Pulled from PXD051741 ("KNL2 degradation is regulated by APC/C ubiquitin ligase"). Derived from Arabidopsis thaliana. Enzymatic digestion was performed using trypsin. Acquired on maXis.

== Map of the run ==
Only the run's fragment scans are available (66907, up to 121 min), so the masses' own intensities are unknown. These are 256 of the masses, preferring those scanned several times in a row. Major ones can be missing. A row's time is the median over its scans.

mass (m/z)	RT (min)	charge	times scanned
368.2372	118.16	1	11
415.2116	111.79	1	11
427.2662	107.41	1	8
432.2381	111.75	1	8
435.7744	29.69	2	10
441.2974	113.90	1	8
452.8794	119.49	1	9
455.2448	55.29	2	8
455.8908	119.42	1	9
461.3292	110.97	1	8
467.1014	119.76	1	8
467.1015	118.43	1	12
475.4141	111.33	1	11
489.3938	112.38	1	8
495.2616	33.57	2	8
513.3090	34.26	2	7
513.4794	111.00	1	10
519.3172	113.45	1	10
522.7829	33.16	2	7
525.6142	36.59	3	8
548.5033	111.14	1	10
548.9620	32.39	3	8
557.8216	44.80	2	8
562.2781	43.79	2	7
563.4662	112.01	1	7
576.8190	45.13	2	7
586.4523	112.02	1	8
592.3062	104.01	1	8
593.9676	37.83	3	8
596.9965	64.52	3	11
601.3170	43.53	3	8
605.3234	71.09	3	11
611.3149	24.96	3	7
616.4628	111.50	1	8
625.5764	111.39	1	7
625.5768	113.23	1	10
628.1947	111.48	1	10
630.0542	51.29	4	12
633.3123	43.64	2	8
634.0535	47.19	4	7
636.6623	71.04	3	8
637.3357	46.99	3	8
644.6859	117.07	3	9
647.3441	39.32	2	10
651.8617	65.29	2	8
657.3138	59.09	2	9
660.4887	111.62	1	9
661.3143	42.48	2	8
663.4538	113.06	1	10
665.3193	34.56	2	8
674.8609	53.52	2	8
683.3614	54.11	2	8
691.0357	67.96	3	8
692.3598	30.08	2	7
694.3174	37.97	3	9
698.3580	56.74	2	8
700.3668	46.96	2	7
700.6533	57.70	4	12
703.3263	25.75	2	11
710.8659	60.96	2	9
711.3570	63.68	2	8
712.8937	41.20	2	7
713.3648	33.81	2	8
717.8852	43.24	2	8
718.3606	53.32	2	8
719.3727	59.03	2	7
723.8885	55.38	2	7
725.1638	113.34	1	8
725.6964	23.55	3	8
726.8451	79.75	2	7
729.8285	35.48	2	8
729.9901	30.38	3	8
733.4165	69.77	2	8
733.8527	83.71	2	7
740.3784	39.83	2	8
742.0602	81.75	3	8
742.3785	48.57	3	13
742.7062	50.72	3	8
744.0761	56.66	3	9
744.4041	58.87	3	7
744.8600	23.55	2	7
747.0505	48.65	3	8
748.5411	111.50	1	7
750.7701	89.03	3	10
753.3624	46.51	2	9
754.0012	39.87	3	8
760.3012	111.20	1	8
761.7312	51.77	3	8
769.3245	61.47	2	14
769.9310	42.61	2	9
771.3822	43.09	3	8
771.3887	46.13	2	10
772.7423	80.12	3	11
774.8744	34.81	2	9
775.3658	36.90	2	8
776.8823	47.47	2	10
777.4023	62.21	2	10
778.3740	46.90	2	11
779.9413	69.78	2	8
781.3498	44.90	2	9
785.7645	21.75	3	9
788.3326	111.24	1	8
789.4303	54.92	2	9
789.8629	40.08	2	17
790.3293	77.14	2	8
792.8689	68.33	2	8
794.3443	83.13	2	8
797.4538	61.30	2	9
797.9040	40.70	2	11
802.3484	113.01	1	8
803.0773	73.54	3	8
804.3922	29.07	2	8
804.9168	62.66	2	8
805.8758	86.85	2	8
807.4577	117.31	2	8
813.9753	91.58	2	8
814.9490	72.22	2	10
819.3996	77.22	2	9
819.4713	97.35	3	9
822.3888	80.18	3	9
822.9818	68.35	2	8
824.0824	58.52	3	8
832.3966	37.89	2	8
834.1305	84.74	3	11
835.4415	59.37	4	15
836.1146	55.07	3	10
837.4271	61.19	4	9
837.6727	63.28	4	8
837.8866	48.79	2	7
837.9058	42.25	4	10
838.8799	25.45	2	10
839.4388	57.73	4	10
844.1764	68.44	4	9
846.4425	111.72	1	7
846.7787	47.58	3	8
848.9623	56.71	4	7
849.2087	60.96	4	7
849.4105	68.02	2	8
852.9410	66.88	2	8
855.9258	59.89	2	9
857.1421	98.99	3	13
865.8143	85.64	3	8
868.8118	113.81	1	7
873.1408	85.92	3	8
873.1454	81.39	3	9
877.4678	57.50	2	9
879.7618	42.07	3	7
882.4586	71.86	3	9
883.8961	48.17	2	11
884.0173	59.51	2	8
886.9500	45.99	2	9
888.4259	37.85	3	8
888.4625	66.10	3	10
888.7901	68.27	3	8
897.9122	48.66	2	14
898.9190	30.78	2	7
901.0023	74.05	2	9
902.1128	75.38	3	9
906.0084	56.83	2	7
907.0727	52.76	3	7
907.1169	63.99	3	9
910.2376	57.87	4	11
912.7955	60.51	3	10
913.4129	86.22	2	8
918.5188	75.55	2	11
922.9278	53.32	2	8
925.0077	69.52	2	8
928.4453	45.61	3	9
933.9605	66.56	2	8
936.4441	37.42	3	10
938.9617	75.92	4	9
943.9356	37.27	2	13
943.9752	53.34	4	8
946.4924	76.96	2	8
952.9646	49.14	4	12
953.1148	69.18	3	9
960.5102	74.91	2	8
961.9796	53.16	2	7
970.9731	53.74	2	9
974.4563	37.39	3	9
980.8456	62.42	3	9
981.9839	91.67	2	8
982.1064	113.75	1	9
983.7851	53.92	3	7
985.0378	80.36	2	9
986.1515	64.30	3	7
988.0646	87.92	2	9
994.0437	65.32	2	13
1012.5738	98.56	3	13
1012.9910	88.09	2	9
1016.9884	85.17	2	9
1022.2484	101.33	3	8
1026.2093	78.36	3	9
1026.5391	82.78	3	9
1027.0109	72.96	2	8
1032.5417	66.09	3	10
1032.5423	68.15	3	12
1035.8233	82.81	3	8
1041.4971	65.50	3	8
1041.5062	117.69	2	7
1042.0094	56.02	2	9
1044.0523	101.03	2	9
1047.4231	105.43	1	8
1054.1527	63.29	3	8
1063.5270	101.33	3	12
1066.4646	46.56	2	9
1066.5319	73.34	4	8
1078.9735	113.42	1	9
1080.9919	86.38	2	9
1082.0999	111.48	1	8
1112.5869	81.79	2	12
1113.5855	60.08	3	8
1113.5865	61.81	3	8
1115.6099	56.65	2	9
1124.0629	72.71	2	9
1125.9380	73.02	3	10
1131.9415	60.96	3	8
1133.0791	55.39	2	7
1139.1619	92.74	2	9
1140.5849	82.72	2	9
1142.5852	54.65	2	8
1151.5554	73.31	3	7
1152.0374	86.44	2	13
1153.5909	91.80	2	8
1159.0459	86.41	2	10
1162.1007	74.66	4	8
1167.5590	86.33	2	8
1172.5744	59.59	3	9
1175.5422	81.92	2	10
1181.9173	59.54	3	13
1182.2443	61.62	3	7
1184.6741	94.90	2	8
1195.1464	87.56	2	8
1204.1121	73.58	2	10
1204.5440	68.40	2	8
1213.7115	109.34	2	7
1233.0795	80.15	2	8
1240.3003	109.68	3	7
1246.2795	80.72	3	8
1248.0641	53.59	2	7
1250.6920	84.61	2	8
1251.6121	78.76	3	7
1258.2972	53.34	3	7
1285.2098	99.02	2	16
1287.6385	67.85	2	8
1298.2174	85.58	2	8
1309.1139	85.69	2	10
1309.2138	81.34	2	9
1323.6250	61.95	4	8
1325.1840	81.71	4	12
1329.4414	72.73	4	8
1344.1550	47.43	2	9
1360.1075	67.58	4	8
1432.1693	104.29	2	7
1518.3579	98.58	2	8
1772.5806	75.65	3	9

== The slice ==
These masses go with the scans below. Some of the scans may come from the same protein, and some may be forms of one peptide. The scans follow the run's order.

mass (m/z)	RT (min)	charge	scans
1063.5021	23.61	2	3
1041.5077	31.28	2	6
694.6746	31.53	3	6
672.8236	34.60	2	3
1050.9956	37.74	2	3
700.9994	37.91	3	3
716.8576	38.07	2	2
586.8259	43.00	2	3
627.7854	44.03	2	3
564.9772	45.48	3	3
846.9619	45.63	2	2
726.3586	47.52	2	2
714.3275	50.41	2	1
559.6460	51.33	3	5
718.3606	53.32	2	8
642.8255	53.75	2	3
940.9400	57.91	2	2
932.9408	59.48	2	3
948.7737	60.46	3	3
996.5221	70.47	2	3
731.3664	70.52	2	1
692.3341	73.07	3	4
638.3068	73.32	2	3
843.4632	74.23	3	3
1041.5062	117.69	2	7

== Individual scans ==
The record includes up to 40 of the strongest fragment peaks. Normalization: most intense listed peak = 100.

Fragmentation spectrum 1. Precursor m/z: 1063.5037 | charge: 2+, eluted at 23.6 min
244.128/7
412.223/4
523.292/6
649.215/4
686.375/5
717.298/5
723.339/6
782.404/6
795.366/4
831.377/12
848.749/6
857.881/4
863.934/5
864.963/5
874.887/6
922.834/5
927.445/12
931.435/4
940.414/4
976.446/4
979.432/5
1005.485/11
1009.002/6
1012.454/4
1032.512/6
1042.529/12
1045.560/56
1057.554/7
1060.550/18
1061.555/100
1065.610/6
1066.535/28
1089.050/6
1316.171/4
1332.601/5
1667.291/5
Explained peaks: nothing assigned
Peptide call: unidentified

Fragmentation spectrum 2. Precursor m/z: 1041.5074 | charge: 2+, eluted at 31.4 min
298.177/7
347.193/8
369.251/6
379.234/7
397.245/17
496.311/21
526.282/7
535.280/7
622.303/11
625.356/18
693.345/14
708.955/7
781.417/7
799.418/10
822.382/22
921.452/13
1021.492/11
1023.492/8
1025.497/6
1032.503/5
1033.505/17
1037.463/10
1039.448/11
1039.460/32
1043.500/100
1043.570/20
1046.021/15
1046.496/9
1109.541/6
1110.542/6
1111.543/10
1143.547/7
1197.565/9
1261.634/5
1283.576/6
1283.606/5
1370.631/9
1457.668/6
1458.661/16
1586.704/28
Explained peaks: 347.19 y_3 | 535.28 y_5 | 622.30 y_6 | 693.35 y_7 | 822.38 y_8 | 921.45 y_9 | 1109.54 y_11 | 1283.61 y_13 | 1370.63 y_14 | 1457.67 y_15 | 1586.70 y_16 | 298.18 b_3 | 397.25 b_4 | 496.31 b_5 | 625.36 b_6 | 799.42 b_8 | 379.23 b_4-H2O | 781.42 b_8-H2O | 1143.55 b_12-H2O | 369.25 a_4 | 1032.50 p-H2O++ | 1110.54 y_11 M+1
Peptide call: VPTVVESSSSSTVEASTSAEK
P(correct): 99%

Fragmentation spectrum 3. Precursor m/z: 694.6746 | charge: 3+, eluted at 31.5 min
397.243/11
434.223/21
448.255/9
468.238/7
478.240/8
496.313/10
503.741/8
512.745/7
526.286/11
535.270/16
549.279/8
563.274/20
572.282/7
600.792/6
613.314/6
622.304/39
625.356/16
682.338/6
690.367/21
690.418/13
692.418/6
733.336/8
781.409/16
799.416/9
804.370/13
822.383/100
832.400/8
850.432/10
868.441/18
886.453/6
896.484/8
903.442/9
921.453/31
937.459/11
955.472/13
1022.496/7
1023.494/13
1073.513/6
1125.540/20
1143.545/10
Same neutral mass as scan 2, in a different charge state and at about the same time. Recurring here: scan 2's b_4, b_5, b_6, b_8, y_5, y_6, y_8 and y_9.
Explained peaks: 434.22 y_4 | 535.27 y_5 | 622.30 y_6 | 822.38 y_8 | 921.45 y_9 | 1022.50 y_10 | 397.24 b_4 | 496.31 b_5 | 625.36 b_6 | 799.42 b_8 | 886.45 b_9 | 804.37 y_8-H2O | 903.44 y_9-H2O | 781.41 b_8-H2O | 868.44 b_9-H2O | 955.47 b_10-H2O | 1143.55 b_12-H2O | 526.29 int PTVVE | 613.31 int PTVVES
Peptide call: VPTVVESSSSSTVEASTSAEK
P(correct): 99%

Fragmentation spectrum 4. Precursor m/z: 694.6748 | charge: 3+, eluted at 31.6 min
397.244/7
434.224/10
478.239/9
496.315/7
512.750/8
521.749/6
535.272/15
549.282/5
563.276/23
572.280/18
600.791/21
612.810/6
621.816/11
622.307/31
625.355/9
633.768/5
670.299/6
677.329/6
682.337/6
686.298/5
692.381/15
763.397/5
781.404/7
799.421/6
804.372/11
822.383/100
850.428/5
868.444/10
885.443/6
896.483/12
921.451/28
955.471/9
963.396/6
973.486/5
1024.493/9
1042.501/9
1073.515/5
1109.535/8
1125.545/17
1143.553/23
Same precursor as scan 3 and at about the same time. Recurring here: that scan's b_5, b_6, b_8, y_4, y_5, y_6, y_8 and y_9.
Explained peaks: 434.22 y_4 | 535.27 y_5 | 622.31 y_6 | 822.38 y_8 | 921.45 y_9 | 1109.54 y_11 | 397.24 b_4 | 496.32 b_5 | 625.36 b_6 | 799.42 b_8 | 973.49 b_10 | 804.37 y_8-H2O | 781.40 b_8-H2O | 868.44 b_9-H2O | 955.47 b_10-H2O | 1042.50 b_11-H2O | 1143.55 b_12-H2O
Peptide call: VPTVVESSSSSTVEASTSAEK
P(correct): 99%

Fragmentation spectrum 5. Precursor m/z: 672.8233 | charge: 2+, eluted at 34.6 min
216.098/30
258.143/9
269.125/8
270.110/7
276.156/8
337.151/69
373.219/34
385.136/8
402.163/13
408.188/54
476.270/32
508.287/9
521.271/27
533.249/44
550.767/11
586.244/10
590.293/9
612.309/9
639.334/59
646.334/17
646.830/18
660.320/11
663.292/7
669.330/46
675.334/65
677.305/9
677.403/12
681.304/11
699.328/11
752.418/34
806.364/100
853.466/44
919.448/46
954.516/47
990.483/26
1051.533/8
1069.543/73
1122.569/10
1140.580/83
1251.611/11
Explained peaks: 373.22 y_3 | 533.25 y_4 | 646.33 y_5 | 806.36 y_6 | 919.45 y_7 | 990.48 y_8 | 550.77 y_9-H2O++ | 337.15 b_3-H2O | 408.19 b_4-H2O | 521.27 b_5-H2O | 681.30 b_6-H2O
Peptide call: EPQALC[Carbamidomethyl]IC[Carbamidomethyl]PTR
P(correct): 99%

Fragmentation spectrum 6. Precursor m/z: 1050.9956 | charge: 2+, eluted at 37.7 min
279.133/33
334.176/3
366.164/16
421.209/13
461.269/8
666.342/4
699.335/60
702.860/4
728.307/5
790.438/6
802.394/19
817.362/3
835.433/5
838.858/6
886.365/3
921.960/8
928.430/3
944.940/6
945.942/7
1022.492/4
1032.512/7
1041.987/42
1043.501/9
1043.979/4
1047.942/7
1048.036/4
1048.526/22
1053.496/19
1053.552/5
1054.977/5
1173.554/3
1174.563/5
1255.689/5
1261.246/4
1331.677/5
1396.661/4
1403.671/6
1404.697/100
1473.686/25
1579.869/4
Explained peaks: 461.27 y_4 | 802.39 y_7 | 1173.55 y_10 | 921.96 y_16++ | 728.31 b_6 | 928.43 b_8 | 1396.66 b_12 | 1041.99 p-H2O++ | 1174.56 y_10 M+1
Peptide call: EEEKPDSILEEPEDSNIK
P(correct): 90%

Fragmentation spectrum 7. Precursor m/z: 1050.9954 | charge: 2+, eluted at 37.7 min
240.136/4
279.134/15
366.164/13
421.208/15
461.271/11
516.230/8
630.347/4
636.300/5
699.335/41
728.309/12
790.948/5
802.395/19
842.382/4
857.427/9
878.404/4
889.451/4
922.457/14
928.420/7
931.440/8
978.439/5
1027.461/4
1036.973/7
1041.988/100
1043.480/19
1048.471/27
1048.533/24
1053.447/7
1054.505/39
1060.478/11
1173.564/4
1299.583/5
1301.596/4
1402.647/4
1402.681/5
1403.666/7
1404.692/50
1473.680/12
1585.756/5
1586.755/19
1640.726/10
Same precursor as scan 6 and at about the same time. Recurring here: that scan's b_6, b_8, y_4, y_7 and y_10.
Explained peaks: 461.27 y_4 | 802.40 y_7 | 931.44 y_8 | 1060.48 y_9 | 1173.56 y_10 | 1585.76 y_14 | 857.43 y_15++ | 516.23 b_4 | 728.31 b_6 | 928.42 b_8 | 1299.58 b_11 | 1640.73 b_14 | 1041.99 p-H2O++
Peptide call: EEEKPDSILEEPEDSNIK
P(correct): 90%

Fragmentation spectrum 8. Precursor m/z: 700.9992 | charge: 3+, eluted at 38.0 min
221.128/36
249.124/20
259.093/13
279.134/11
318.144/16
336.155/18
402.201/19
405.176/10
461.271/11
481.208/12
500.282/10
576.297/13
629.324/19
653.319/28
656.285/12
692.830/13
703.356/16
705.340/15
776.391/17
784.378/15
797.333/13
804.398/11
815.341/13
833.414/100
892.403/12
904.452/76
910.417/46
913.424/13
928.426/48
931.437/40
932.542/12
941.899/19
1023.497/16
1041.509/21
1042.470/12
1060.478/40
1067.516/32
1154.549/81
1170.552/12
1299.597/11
Same neutral mass as scan 7, in a different charge state and at about the same time. The peaks in common include scan 7's b_8, b_11, y_4, y_8 and y_9.
Explained peaks: 461.27 y_4 | 576.30 y_5 | 705.34 y_6 | 931.44 y_8 | 1060.48 y_9 | 259.09 b_2 | 815.34 b_7 | 928.43 b_8 | 1041.51 b_9 | 1170.55 b_10 | 1299.60 b_11 | 784.38 y_7-H2O | 913.42 y_8-H2O | 1042.47 y_9-H2O | 797.33 b_7-H2O | 910.42 b_8-H2O | 1023.50 b_9-H2O | 656.29 int PEDSNI
Peptide call: EEEKPDSILEEPEDSNIK
P(correct): 99%

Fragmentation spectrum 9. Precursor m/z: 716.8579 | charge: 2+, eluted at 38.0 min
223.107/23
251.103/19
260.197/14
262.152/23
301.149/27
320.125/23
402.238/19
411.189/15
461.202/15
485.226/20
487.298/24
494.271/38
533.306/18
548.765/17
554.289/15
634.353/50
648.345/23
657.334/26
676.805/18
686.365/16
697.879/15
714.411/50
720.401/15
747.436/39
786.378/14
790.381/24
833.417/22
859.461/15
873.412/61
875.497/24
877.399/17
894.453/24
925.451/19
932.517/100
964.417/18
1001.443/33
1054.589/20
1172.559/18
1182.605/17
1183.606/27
Explained peaks: 533.31 y_5 | 634.35 y_6 | 747.44 y_7 | 875.50 y_8 | 932.52 y_9 | 1182.61 y_11 | 251.10 b_2 | 320.13 b_3-H2O | 223.11 a_2
Peptide call: SYSYGQLTSSALR
P(correct): 99%

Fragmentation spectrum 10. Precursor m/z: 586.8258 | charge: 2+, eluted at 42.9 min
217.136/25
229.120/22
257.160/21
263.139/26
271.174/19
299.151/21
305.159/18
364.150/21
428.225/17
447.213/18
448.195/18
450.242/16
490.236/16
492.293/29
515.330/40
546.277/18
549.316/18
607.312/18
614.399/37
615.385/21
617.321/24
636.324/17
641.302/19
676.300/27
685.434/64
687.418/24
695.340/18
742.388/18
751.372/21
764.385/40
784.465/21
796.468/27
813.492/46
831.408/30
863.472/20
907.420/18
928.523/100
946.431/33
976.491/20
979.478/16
Explained peaks: 515.33 y_4 | 614.40 y_5 | 685.43 y_6 | 813.49 y_7 | 928.52 y_8 | 257.16 y_2-NH3 | 796.47 y_7-NH3 | 641.30 b_6-NH3 | 217.14 a_2
Peptide call: MLDQAVQLVR
P(correct): 99%

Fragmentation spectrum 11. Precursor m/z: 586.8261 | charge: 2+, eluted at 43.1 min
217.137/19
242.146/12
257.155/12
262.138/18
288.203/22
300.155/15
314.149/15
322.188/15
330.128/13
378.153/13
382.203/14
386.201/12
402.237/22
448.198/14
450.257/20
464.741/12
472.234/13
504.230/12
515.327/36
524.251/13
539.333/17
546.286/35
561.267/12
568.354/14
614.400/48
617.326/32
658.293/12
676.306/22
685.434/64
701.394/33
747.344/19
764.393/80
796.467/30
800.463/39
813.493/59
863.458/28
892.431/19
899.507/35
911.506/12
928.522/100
Same precursor as scan 10 and at about the same time. Shared peaks include scan 10's y_4, y_5, y_6, y_7 and y_8.
Explained peaks: 515.33 y_4 | 614.40 y_5 | 685.43 y_6 | 813.49 y_7 | 928.52 y_8 | 796.47 y_7-NH3 | 217.14 a_2
Peptide call: MLDQAVQLVR
P(correct): 99%

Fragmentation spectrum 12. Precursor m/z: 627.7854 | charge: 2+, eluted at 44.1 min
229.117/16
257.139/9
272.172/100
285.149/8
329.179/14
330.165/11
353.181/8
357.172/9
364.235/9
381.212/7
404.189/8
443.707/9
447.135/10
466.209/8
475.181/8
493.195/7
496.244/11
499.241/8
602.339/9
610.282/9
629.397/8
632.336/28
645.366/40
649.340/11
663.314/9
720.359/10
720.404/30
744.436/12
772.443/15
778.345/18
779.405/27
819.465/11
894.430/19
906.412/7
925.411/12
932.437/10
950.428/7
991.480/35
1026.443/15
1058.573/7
Explained peaks: 272.17 y_2 | 663.31 y_5 | 778.35 y_6 | 925.41 y_7 | 1026.44 y_8 | 229.12 b_2 | 330.17 b_3 | 493.20 int ETFD
Peptide call: VETFDEFDPR
P(correct): 99%

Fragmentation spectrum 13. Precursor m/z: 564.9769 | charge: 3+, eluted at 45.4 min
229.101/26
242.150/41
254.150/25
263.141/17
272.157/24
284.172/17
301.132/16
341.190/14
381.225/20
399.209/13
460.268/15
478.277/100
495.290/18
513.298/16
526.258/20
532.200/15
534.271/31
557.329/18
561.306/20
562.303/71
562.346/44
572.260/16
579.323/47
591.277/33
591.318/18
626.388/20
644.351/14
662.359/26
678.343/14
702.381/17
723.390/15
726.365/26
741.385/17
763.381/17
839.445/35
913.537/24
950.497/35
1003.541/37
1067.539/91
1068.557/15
Explained peaks: 284.17 y_2 | 381.23 y_3 | 478.28 y_4 | 579.32 y_5 | 726.37 y_6 | 839.45 y_7 | 1067.54 y_9 | 534.27 y_9++ | 242.15 b_2 | 626.39 b_6 | 460.27 y_4-H2O | 562.30 y_5-NH3 | 662.36 y_6-CH4SO | 1003.54 y_9-CH4SO | 495.29 b_5-H2O | 229.10 int PM
Peptide call: IQAISLPMIM[Oxidation]TPPHK
P(correct): 98%

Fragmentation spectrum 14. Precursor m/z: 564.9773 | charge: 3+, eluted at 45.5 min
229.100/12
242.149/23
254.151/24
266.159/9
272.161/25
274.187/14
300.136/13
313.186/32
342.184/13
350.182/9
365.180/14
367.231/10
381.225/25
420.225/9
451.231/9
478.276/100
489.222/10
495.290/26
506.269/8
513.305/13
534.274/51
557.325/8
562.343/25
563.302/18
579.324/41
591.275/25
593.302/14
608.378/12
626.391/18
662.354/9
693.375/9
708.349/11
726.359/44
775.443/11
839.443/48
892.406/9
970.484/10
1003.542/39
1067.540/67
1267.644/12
The same precursor as scan 13 and at about the same time. Shared peaks include scan 13's b_6, y_3, y_4, y_5, y_6, y_7, y_9 and y_9++.
Explained peaks: 381.23 y_3 | 478.28 y_4 | 579.32 y_5 | 726.36 y_6 | 839.44 y_7 | 420.23 y_7++ | 970.48 y_8 | 1067.54 y_9 | 534.27 y_9++ | 1267.64 y_11 | 242.15 b_2 | 313.19 b_3 | 513.31 b_5 | 626.39 b_6 | 266.16 y_2-H2O | 708.35 y_6-H2O | 775.44 y_7-CH4SO | 1003.54 y_9-CH4SO | 495.29 b_5-H2O | 608.38 b_6-H2O | 229.10 int PM | 254.15 int AIS-H2O | 272.16 int AIS | 342.18 int LPM | 489.22 int PMIM[Oxidation]
Peptide call: IQAISLPMIM[Oxidation]TPPHK
P(correct): 99%

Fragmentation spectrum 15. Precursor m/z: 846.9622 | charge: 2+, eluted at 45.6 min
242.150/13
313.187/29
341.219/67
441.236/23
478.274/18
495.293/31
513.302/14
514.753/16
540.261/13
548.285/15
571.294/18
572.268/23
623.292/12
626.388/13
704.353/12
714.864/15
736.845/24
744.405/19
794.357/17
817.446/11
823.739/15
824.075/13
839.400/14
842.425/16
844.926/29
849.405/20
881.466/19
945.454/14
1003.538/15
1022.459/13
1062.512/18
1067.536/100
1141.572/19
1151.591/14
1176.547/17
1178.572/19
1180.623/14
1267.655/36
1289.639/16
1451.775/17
Same neutral mass as scan 14, at another charge and at about the same time. Shared peaks include that scan's b_2, b_3, b_5, b_6, y_4, y_9 and y_11.
Explained peaks: 478.27 y_4 | 1067.54 y_9 | 1180.62 y_10 | 1267.66 y_11 | 1451.78 y_13 | 242.15 b_2 | 313.19 b_3 | 513.30 b_5 | 626.39 b_6 | 1003.54 y_9-CH4SO | 495.29 b_5-H2O
Peptide call: IQAISLPMIM[Oxidation]TPPHK
P(correct): 55%
Close rivals: IQAISLPM[Oxidation]IMTPPHK - 35%
Localization is not certain.

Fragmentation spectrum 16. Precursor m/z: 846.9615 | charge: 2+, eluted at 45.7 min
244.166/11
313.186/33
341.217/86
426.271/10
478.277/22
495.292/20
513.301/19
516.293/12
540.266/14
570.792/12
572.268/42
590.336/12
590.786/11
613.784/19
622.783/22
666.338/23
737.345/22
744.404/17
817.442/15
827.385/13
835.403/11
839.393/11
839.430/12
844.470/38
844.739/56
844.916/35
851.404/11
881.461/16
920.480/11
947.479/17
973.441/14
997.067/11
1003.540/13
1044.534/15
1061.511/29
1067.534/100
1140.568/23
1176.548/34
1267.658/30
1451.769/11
The same neutral mass as scan 14, at another charge and at about the same time. The peaks in common include that scan's b_3, b_5, y_4, y_9 and y_11.
Explained peaks: 478.28 y_4 | 1067.53 y_9 | 1267.66 y_11 | 1451.77 y_13 | 313.19 b_3 | 426.27 b_4 | 513.30 b_5 | 1003.54 y_9-CH4SO | 495.29 b_5-H2O
Peptide call: IQAISLPMIM[Oxidation]TPPHK
P(correct): 90%
Close rivals: IQAISLPM[Oxidation]IMTPPHK - 10%
Localization is not certain.

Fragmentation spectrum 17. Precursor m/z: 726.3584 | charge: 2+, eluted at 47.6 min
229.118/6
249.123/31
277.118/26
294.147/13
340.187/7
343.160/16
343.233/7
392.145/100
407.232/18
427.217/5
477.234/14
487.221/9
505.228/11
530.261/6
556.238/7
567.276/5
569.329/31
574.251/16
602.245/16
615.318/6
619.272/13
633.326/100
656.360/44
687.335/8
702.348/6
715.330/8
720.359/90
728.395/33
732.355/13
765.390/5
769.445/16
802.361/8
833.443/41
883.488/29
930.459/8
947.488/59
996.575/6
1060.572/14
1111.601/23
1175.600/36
Explained peaks: 294.15 y_2 | 407.23 y_3 | 633.33 y_5 | 720.36 y_6 | 833.44 y_7 | 947.49 y_8 | 1060.57 y_9 | 1175.60 y_10 | 277.12 b_2 | 392.15 b_3 | 505.23 b_4 | 619.27 b_5 | 732.36 b_6 | 343.23 y_3-CH4SO | 569.33 y_5-CH4SO | 615.32 y_5-H2O | 656.36 y_6-CH4SO | 702.35 y_6-H2O | 769.45 y_7-CH4SO | 883.49 y_8-CH4SO | 930.46 y_8-NH3 | 996.58 y_9-CH4SO | 1111.60 y_10-CH4SO | 487.22 b_4-H2O | 602.25 b_5-NH3 | 715.33 b_6-NH3 | 802.36 b_7-NH3 | 249.12 a_2 | 477.23 a_4 | 229.12 int DL | 340.19 int PEL | 343.16 int DLN | 427.22 int LSPE
Peptide call: FEDLNLSPELM[Oxidation]K
P(correct): 99%

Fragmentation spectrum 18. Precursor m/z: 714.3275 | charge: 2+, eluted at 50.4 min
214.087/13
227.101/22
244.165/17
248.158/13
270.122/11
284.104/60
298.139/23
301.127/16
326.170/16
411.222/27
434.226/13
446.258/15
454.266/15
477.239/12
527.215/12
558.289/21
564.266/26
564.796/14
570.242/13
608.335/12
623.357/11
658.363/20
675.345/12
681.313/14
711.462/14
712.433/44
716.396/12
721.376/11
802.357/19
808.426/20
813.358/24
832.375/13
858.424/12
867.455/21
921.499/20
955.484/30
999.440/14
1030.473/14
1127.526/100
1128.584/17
Explained peaks: 248.16 y_2 | 558.29 y_4 | 802.36 y_6 | 1030.47 y_8 | 1127.53 y_9 | 564.27 y_9++ | 301.13 b_2 | 527.22 b_4 | 284.10 b_2-NH3 | 326.17 int PEV
Peptide call: WNPEVEDYFTK
P(correct): 99%

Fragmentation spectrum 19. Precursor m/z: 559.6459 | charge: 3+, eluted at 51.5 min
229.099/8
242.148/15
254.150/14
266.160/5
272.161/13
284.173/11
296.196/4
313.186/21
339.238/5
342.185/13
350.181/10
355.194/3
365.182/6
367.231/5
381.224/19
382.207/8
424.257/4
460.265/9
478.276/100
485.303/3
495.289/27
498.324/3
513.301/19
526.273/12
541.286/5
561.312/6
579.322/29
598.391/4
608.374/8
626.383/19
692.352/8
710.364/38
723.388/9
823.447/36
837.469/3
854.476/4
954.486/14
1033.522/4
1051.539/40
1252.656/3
Against scan 16, this peptide measures about 15.99 Da lighter. Recurring here: scan 16's b_3, b_5 and y_4. Shifted by that mass: that scan's y_9 to 1051.54.
Explained peaks: 284.17 y_2 | 381.22 y_3 | 478.28 y_4 | 579.32 y_5 | 710.36 y_6 | 823.45 y_7 | 954.49 y_8 | 1051.54 y_9 | 526.27 y_9++ | 242.15 b_2 | 313.19 b_3 | 513.30 b_5 | 626.38 b_6 | 854.48 b_8 | 266.16 y_2-H2O | 460.27 y_4-H2O | 561.31 y_5-H2O | 692.35 y_6-H2O | 1033.52 y_9-H2O | 495.29 b_5-H2O | 608.37 b_6-H2O | 485.30 a_5 | 598.39 a_6 | 229.10 int PM | 254.15 int AIS-H2O | 272.16 int AIS | 342.19 int LPM
Peptide call: IQAISLPMIMTPPHK
P(correct): 99%

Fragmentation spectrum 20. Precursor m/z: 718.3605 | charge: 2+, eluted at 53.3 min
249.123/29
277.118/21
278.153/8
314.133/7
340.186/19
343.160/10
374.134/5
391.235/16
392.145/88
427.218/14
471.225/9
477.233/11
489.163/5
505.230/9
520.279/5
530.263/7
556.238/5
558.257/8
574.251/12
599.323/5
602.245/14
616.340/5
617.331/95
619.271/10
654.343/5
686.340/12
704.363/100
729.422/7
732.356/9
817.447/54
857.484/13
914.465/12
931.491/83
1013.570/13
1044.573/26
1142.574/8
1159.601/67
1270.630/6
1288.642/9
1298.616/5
Against scan 17, the neutral mass is about 16.00 Da lighter. Shared peaks include that scan's b_2, b_3, b_4, b_5 and b_6. Shifted by that mass: scan 17's y_2 to 278.15, y_3 to 391.24, y_5 to 617.33, y_6 to 704.36, y_7 to 817.45.
Explained peaks: 278.15 y_2 | 391.24 y_3 | 520.28 y_4 | 617.33 y_5 | 704.36 y_6 | 817.45 y_7 | 931.49 y_8 | 1044.57 y_9 | 1159.60 y_10 | 1288.64 y_11 | 277.12 b_2 | 392.15 b_3 | 505.23 b_4 | 619.27 b_5 | 732.36 b_6 | 599.32 y_5-H2O | 914.47 y_8-NH3 | 1142.57 y_10-NH3 | 1270.63 y_11-H2O | 374.13 b_3-H2O | 602.25 b_5-NH3 | 249.12 a_2 | 477.23 a_4 | 314.13 int SPE | 340.19 int PEL | 343.16 int DLN | 427.22 int LSPE | 471.23 int PELM
Peptide call: FEDLNLSPELMK
P(correct): 99%

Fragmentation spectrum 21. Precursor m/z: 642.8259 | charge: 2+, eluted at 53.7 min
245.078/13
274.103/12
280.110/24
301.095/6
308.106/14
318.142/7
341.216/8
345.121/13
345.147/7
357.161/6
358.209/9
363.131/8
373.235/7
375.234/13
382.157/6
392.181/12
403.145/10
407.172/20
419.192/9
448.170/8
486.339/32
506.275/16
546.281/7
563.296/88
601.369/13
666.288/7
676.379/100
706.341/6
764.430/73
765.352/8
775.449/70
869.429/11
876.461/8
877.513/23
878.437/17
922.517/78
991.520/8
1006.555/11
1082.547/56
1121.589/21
Explained peaks: 375.23 y_3 | 506.28 y_4 | 563.30 y_5 | 676.38 y_6 | 775.45 y_7 | 922.52 y_8 | 1082.55 y_9 | 363.13 b_3 | 358.21 y_3-NH3 | 345.12 b_3-H2O | 280.11 int C[Carbamidomethyl]F-CO | 308.11 int C[Carbamidomethyl]F | 407.17 int C[Carbamidomethyl]FV
Peptide call: TTC[Carbamidomethyl]FVLGMLSR
P(correct): 99%

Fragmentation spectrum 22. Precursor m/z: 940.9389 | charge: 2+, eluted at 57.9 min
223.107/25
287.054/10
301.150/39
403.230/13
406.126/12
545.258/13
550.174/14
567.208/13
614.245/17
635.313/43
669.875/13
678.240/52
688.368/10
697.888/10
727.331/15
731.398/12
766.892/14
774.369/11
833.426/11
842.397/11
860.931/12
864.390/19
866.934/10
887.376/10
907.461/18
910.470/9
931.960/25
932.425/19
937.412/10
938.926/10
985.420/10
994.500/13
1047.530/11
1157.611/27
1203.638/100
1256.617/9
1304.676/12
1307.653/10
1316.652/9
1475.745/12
Explained peaks: 403.23 y_3 | 731.40 y_6 | 1203.64 y_10 | 1475.75 y_13 | 406.13 b_3 | 550.17 b_5 | 678.24 b_6 | 932.43 p-NH3++
Peptide call: M[Oxidation]EESGQPIDFNTLLDR
P(correct): 90%

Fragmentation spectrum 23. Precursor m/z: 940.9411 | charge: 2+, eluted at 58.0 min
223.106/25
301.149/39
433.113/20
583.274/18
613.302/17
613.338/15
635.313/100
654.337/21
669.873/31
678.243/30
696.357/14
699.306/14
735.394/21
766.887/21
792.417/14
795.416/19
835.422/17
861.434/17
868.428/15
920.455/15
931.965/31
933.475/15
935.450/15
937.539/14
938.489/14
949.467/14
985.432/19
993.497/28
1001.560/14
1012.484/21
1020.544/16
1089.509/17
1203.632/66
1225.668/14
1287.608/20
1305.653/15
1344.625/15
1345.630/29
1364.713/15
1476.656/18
Explained peaks: 993.50 y_8 | 1203.63 y_10 | 678.24 b_6 | 861.43 y_7-NH3
Peptide call: M[Oxidation]EESGQPIDFNTLLDR
P(correct): 60%

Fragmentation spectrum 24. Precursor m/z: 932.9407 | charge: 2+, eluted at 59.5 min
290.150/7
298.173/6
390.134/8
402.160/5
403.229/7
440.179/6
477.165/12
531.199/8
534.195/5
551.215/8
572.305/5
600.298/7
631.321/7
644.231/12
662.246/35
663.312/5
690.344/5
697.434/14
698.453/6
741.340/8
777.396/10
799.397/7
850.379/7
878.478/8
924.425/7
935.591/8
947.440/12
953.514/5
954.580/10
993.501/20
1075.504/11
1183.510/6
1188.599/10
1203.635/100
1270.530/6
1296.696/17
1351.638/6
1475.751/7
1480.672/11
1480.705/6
Against scan 22, the neutral mass is about 16.00 Da lighter. Shared peaks include scan 22's y_3, y_10 and y_13. Moved by the same mass: scan 22's b_3 to 390.13, b_6 to 662.25.
Explained peaks: 290.15 y_2 | 403.23 y_3 | 878.48 y_7 | 993.50 y_8 | 1203.64 y_10 | 1475.75 y_13 | 390.13 b_3 | 477.17 b_4 | 534.20 b_5 | 662.25 b_6 | 644.23 b_6-H2O | 924.43 p-NH3++ | 402.16 int ESGQ
Peptide call: MEESGQPIDFNTLLDR
P(correct): 99%

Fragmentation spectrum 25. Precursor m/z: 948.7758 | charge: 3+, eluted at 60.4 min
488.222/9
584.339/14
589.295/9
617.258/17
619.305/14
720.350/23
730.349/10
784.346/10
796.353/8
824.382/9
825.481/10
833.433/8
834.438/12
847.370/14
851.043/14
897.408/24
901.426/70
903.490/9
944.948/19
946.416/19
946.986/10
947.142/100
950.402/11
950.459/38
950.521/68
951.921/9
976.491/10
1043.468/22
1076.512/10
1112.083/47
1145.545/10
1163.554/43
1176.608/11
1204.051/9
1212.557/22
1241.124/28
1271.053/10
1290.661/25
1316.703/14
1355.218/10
Explained peaks: 720.35 y_6 | 833.43 y_7 | 1076.51 y_9 | 1163.55 y_10 | 901.43 y_16++ | 944.95 y_17++ | 1212.56 y_22++ | 619.31 b_6 | 1043.47 b_10 | 1145.55 y_10-H2O | 1204.05 y_22-NH3++
Peptide call: SSVFPTSSYSPPEDSLSQDITDTVER
P(correct): 90%

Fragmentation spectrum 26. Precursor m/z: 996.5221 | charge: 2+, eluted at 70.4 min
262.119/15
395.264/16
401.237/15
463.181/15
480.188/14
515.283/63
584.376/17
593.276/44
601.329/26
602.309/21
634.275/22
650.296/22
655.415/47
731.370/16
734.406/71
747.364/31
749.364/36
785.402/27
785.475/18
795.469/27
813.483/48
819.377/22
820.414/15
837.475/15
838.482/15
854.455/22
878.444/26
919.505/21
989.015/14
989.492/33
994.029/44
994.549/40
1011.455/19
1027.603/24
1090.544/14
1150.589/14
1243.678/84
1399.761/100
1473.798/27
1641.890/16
Explained peaks: 785.48 y_7 | 1027.60 y_9 | 1243.68 y_11 | 1399.76 y_13 | 262.12 b_2 | 480.19 b_4 | 593.28 b_5 | 650.30 b_6 | 749.36 b_7 | 819.38 b_8-NH3
Peptide call: NFSMLGVSELEDSPLLLK
P(correct): 90%

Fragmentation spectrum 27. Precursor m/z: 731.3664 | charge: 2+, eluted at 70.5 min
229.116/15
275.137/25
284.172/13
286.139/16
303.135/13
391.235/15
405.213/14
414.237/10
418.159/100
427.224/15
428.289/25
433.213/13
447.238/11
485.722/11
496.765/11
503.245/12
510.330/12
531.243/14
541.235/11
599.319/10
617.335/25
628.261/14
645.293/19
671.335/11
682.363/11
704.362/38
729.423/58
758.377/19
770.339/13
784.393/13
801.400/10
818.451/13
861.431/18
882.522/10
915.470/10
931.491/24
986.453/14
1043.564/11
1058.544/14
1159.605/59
Relative to scan 20, the neutral mass is about 26.01 Da heavier. The peaks in common include that scan's y_3, y_5, y_6, y_8 and y_10. Moved by the same mass: that scan's b_2 to 303.14, b_3 to 418.16, b_4 to 531.24, b_5 to 645.29, b_6 to 758.38.
Explained peaks: 391.24 y_3 | 617.34 y_5 | 704.36 y_6 | 931.49 y_8 | 1159.61 y_10 | 303.14 b_2 | 418.16 b_3 | 531.24 b_4 | 645.29 b_5 | 758.38 b_6 | 503.25 y_4-NH3 | 599.32 y_5-H2O | 628.26 b_5-NH3 | 275.14 a_2
Peptide call: [Delta:H(2)C(2)]-FEDLNLSPELMK
P(correct): 85%

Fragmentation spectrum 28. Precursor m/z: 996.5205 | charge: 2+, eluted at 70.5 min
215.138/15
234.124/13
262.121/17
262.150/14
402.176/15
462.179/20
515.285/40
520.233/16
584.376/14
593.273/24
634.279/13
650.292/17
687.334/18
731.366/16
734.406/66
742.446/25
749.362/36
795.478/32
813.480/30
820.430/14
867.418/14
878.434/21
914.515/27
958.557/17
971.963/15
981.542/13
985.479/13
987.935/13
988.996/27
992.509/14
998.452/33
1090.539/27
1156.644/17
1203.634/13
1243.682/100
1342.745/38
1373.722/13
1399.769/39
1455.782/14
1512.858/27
The same precursor as scan 26 and at about the same time. Shared peaks include that scan's b_2, b_5, b_6, b_7, y_11 and y_13.
Explained peaks: 914.52 y_8 | 1156.64 y_10 | 1243.68 y_11 | 1342.75 y_12 | 1399.77 y_13 | 1512.86 y_14 | 262.12 b_2 | 593.27 b_5 | 650.29 b_6 | 749.36 b_7 | 462.18 b_4-H2O | 731.37 b_7-H2O | 234.12 a_2
Peptide call: NFSMLGVSELEDSPLLLK
P(correct): 90%

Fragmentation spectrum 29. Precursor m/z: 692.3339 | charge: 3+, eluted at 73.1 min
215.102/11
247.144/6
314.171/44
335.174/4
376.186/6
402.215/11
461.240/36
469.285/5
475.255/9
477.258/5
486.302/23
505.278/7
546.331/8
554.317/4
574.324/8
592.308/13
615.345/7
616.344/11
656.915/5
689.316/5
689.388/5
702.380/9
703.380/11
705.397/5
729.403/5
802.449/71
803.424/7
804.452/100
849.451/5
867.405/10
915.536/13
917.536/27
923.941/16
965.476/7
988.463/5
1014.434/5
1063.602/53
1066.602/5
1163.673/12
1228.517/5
Explained peaks: 486.30 y_4 | 615.35 y_5 | 702.38 y_6 | 849.45 y_7 | 867.41 y_15++ | 923.94 y_16++ | 988.46 y_17++ | 469.29 y_4-NH3
Peptide call: VEIESLFDGVDFSEPLTR, carrying a sodium ion in place of a proton (+21.982 Da) at an undetermined site
P(correct): 40%

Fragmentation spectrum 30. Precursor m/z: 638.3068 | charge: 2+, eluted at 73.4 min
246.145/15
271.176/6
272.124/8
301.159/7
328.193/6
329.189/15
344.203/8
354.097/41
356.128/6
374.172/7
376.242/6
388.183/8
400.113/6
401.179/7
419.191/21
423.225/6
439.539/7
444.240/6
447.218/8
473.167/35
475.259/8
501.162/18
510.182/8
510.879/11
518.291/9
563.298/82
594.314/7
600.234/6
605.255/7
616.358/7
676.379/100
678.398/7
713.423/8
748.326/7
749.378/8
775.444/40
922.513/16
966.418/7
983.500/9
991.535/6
Explained peaks: 563.30 y_5 | 676.38 y_6 | 775.44 y_7 | 922.51 y_8 | 354.10 b_3 | 501.16 b_4 | 600.23 b_5 | 473.17 a_4 | 400.11 int TC[Trioxidation]F
Peptide call: TTC[Trioxidation]FVLGMLSR
P(correct): 40%

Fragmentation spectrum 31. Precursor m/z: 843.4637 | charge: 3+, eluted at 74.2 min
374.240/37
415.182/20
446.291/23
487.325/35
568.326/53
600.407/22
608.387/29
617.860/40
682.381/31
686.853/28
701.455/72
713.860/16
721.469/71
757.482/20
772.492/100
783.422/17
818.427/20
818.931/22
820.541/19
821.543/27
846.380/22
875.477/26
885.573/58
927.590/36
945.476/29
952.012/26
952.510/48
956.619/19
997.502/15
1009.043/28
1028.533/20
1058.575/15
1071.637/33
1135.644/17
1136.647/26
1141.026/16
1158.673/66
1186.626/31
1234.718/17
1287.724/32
Explained peaks: 757.48 y_7 | 927.59 y_9 | 945.48 b_8 | 1058.58 b_9 | 1186.63 b_11 | 686.85 b_13++
Peptide call: LADHTFLFLGAGEAGTGIAELIALK
P(correct): 90%

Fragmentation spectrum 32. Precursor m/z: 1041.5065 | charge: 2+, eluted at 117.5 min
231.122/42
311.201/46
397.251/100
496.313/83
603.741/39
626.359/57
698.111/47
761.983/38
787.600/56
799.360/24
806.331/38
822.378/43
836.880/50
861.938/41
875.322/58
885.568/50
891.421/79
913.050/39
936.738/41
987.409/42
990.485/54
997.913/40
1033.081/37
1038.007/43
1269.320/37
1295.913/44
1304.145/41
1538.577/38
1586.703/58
The same precursor as scan 2, but 86 min later. Shared peaks include that scan's b_4, b_5, y_8 and y_16.
Explained peaks: 822.38 y_8 | 1586.70 y_16 | 397.25 b_4 | 496.31 b_5
Peptide call: VPTVVESSSSSTVEASTSAEK
P(correct): 60%

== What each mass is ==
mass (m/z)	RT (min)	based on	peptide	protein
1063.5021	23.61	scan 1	no label	-
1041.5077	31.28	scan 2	VPTVVESSSSSTVEASTSAEK	a variant or close relative of RH38
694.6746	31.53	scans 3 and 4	VPTVVESSSSSTVEASTSAEK	a variant or close relative of RH38
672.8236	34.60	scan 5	EPQALC[Carbamidomethyl]IC[Carbamidomethyl]PTR	RH38
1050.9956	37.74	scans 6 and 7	EEEKPDSILEEPEDSNIK	RH38
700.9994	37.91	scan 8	EEEKPDSILEEPEDSNIK	RH38
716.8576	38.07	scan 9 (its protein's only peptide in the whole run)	SYSYGQLTSSALR	AAE13 (rests on one peptide)
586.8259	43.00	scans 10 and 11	MLDQAVQLVR	SAM-dependent MTase RsmB/NOP-type domain-containing protein (A0A5S9SY74)
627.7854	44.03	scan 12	VETFDEFDPR	EPSIN2
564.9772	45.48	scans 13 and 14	IQAISLPMIM[Oxidation]TPPHK	RH38
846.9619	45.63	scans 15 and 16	IQAISLPMIM[Oxidation]TPPHK (site uncertain)	RH38
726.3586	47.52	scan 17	FEDLNLSPELM[Oxidation]K	RH38
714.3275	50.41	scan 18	WNPEVEDYFTK	SAM-dependent MTase RsmB/NOP-type domain-containing protein (A0A5S9SY74)
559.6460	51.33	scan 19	IQAISLPMIMTPPHK	RH38
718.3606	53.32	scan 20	FEDLNLSPELMK	RH38
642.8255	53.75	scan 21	TTC[Carbamidomethyl]FVLGMLSR	RH38
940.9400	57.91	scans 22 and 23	M[Oxidation]EESGQPIDFNTLLDR	Predicted proline-rich protein (Q9M0H8)
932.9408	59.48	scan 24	MEESGQPIDFNTLLDR	Predicted proline-rich protein (Q9M0H8)
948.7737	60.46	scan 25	SSVFPTSSYSPPEDSLSQDITDTVER	Predicted proline-rich protein (Q9M0H8)
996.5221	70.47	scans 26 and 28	NFSMLGVSELEDSPLLLK	At5g49945
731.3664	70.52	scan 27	[Delta:H(2)C(2)]-FEDLNLSPELMK	RH38
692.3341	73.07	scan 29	VEIESLFDGVDFSEPLTR + a sodium ion in place of a proton (+21.982 Da) (site open) (only a guess)	BIP1 (or a close relative), if the peptide is right
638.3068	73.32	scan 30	TTC[Trioxidation]FVLGMLSR (only a guess)	RH38, if the peptide is right
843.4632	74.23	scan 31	LADHTFLFLGAGEAGTGIAELIALK	NADP-ME2 (or a close relative)
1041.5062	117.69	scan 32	VPTVVESSSSSTVEASTSAEK (uncertain)	a variant or close relative of RH38, if the peptide is right

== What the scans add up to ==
- Scans 2, 3, 4, 5, 6, 7, 8, 13, 14, 15, 16, 17, 19, 20, 21 and 27: 6 peptides of DEAD-box ATP-dependent RNA helicase 38 (RH38, Q93ZG7) or of its close relatives. Scans 30 and 32 may belong here too.
- Scans 10, 11 and 18: 2 peptides of SAM-dependent MTase RsmB/NOP-type domain-containing protein (C24_LOCUS633, A0A5S9SY74). These scans cover residues 55-65 and 497-506 of its 599 residues.
- Scans 22, 24 and 25: 2 peptides of Predicted proline-rich protein (At4g28300, Q9M0H8). These scans cover residues 62-87 and 480-495 of its 508 residues. Scan 23 may belong here too.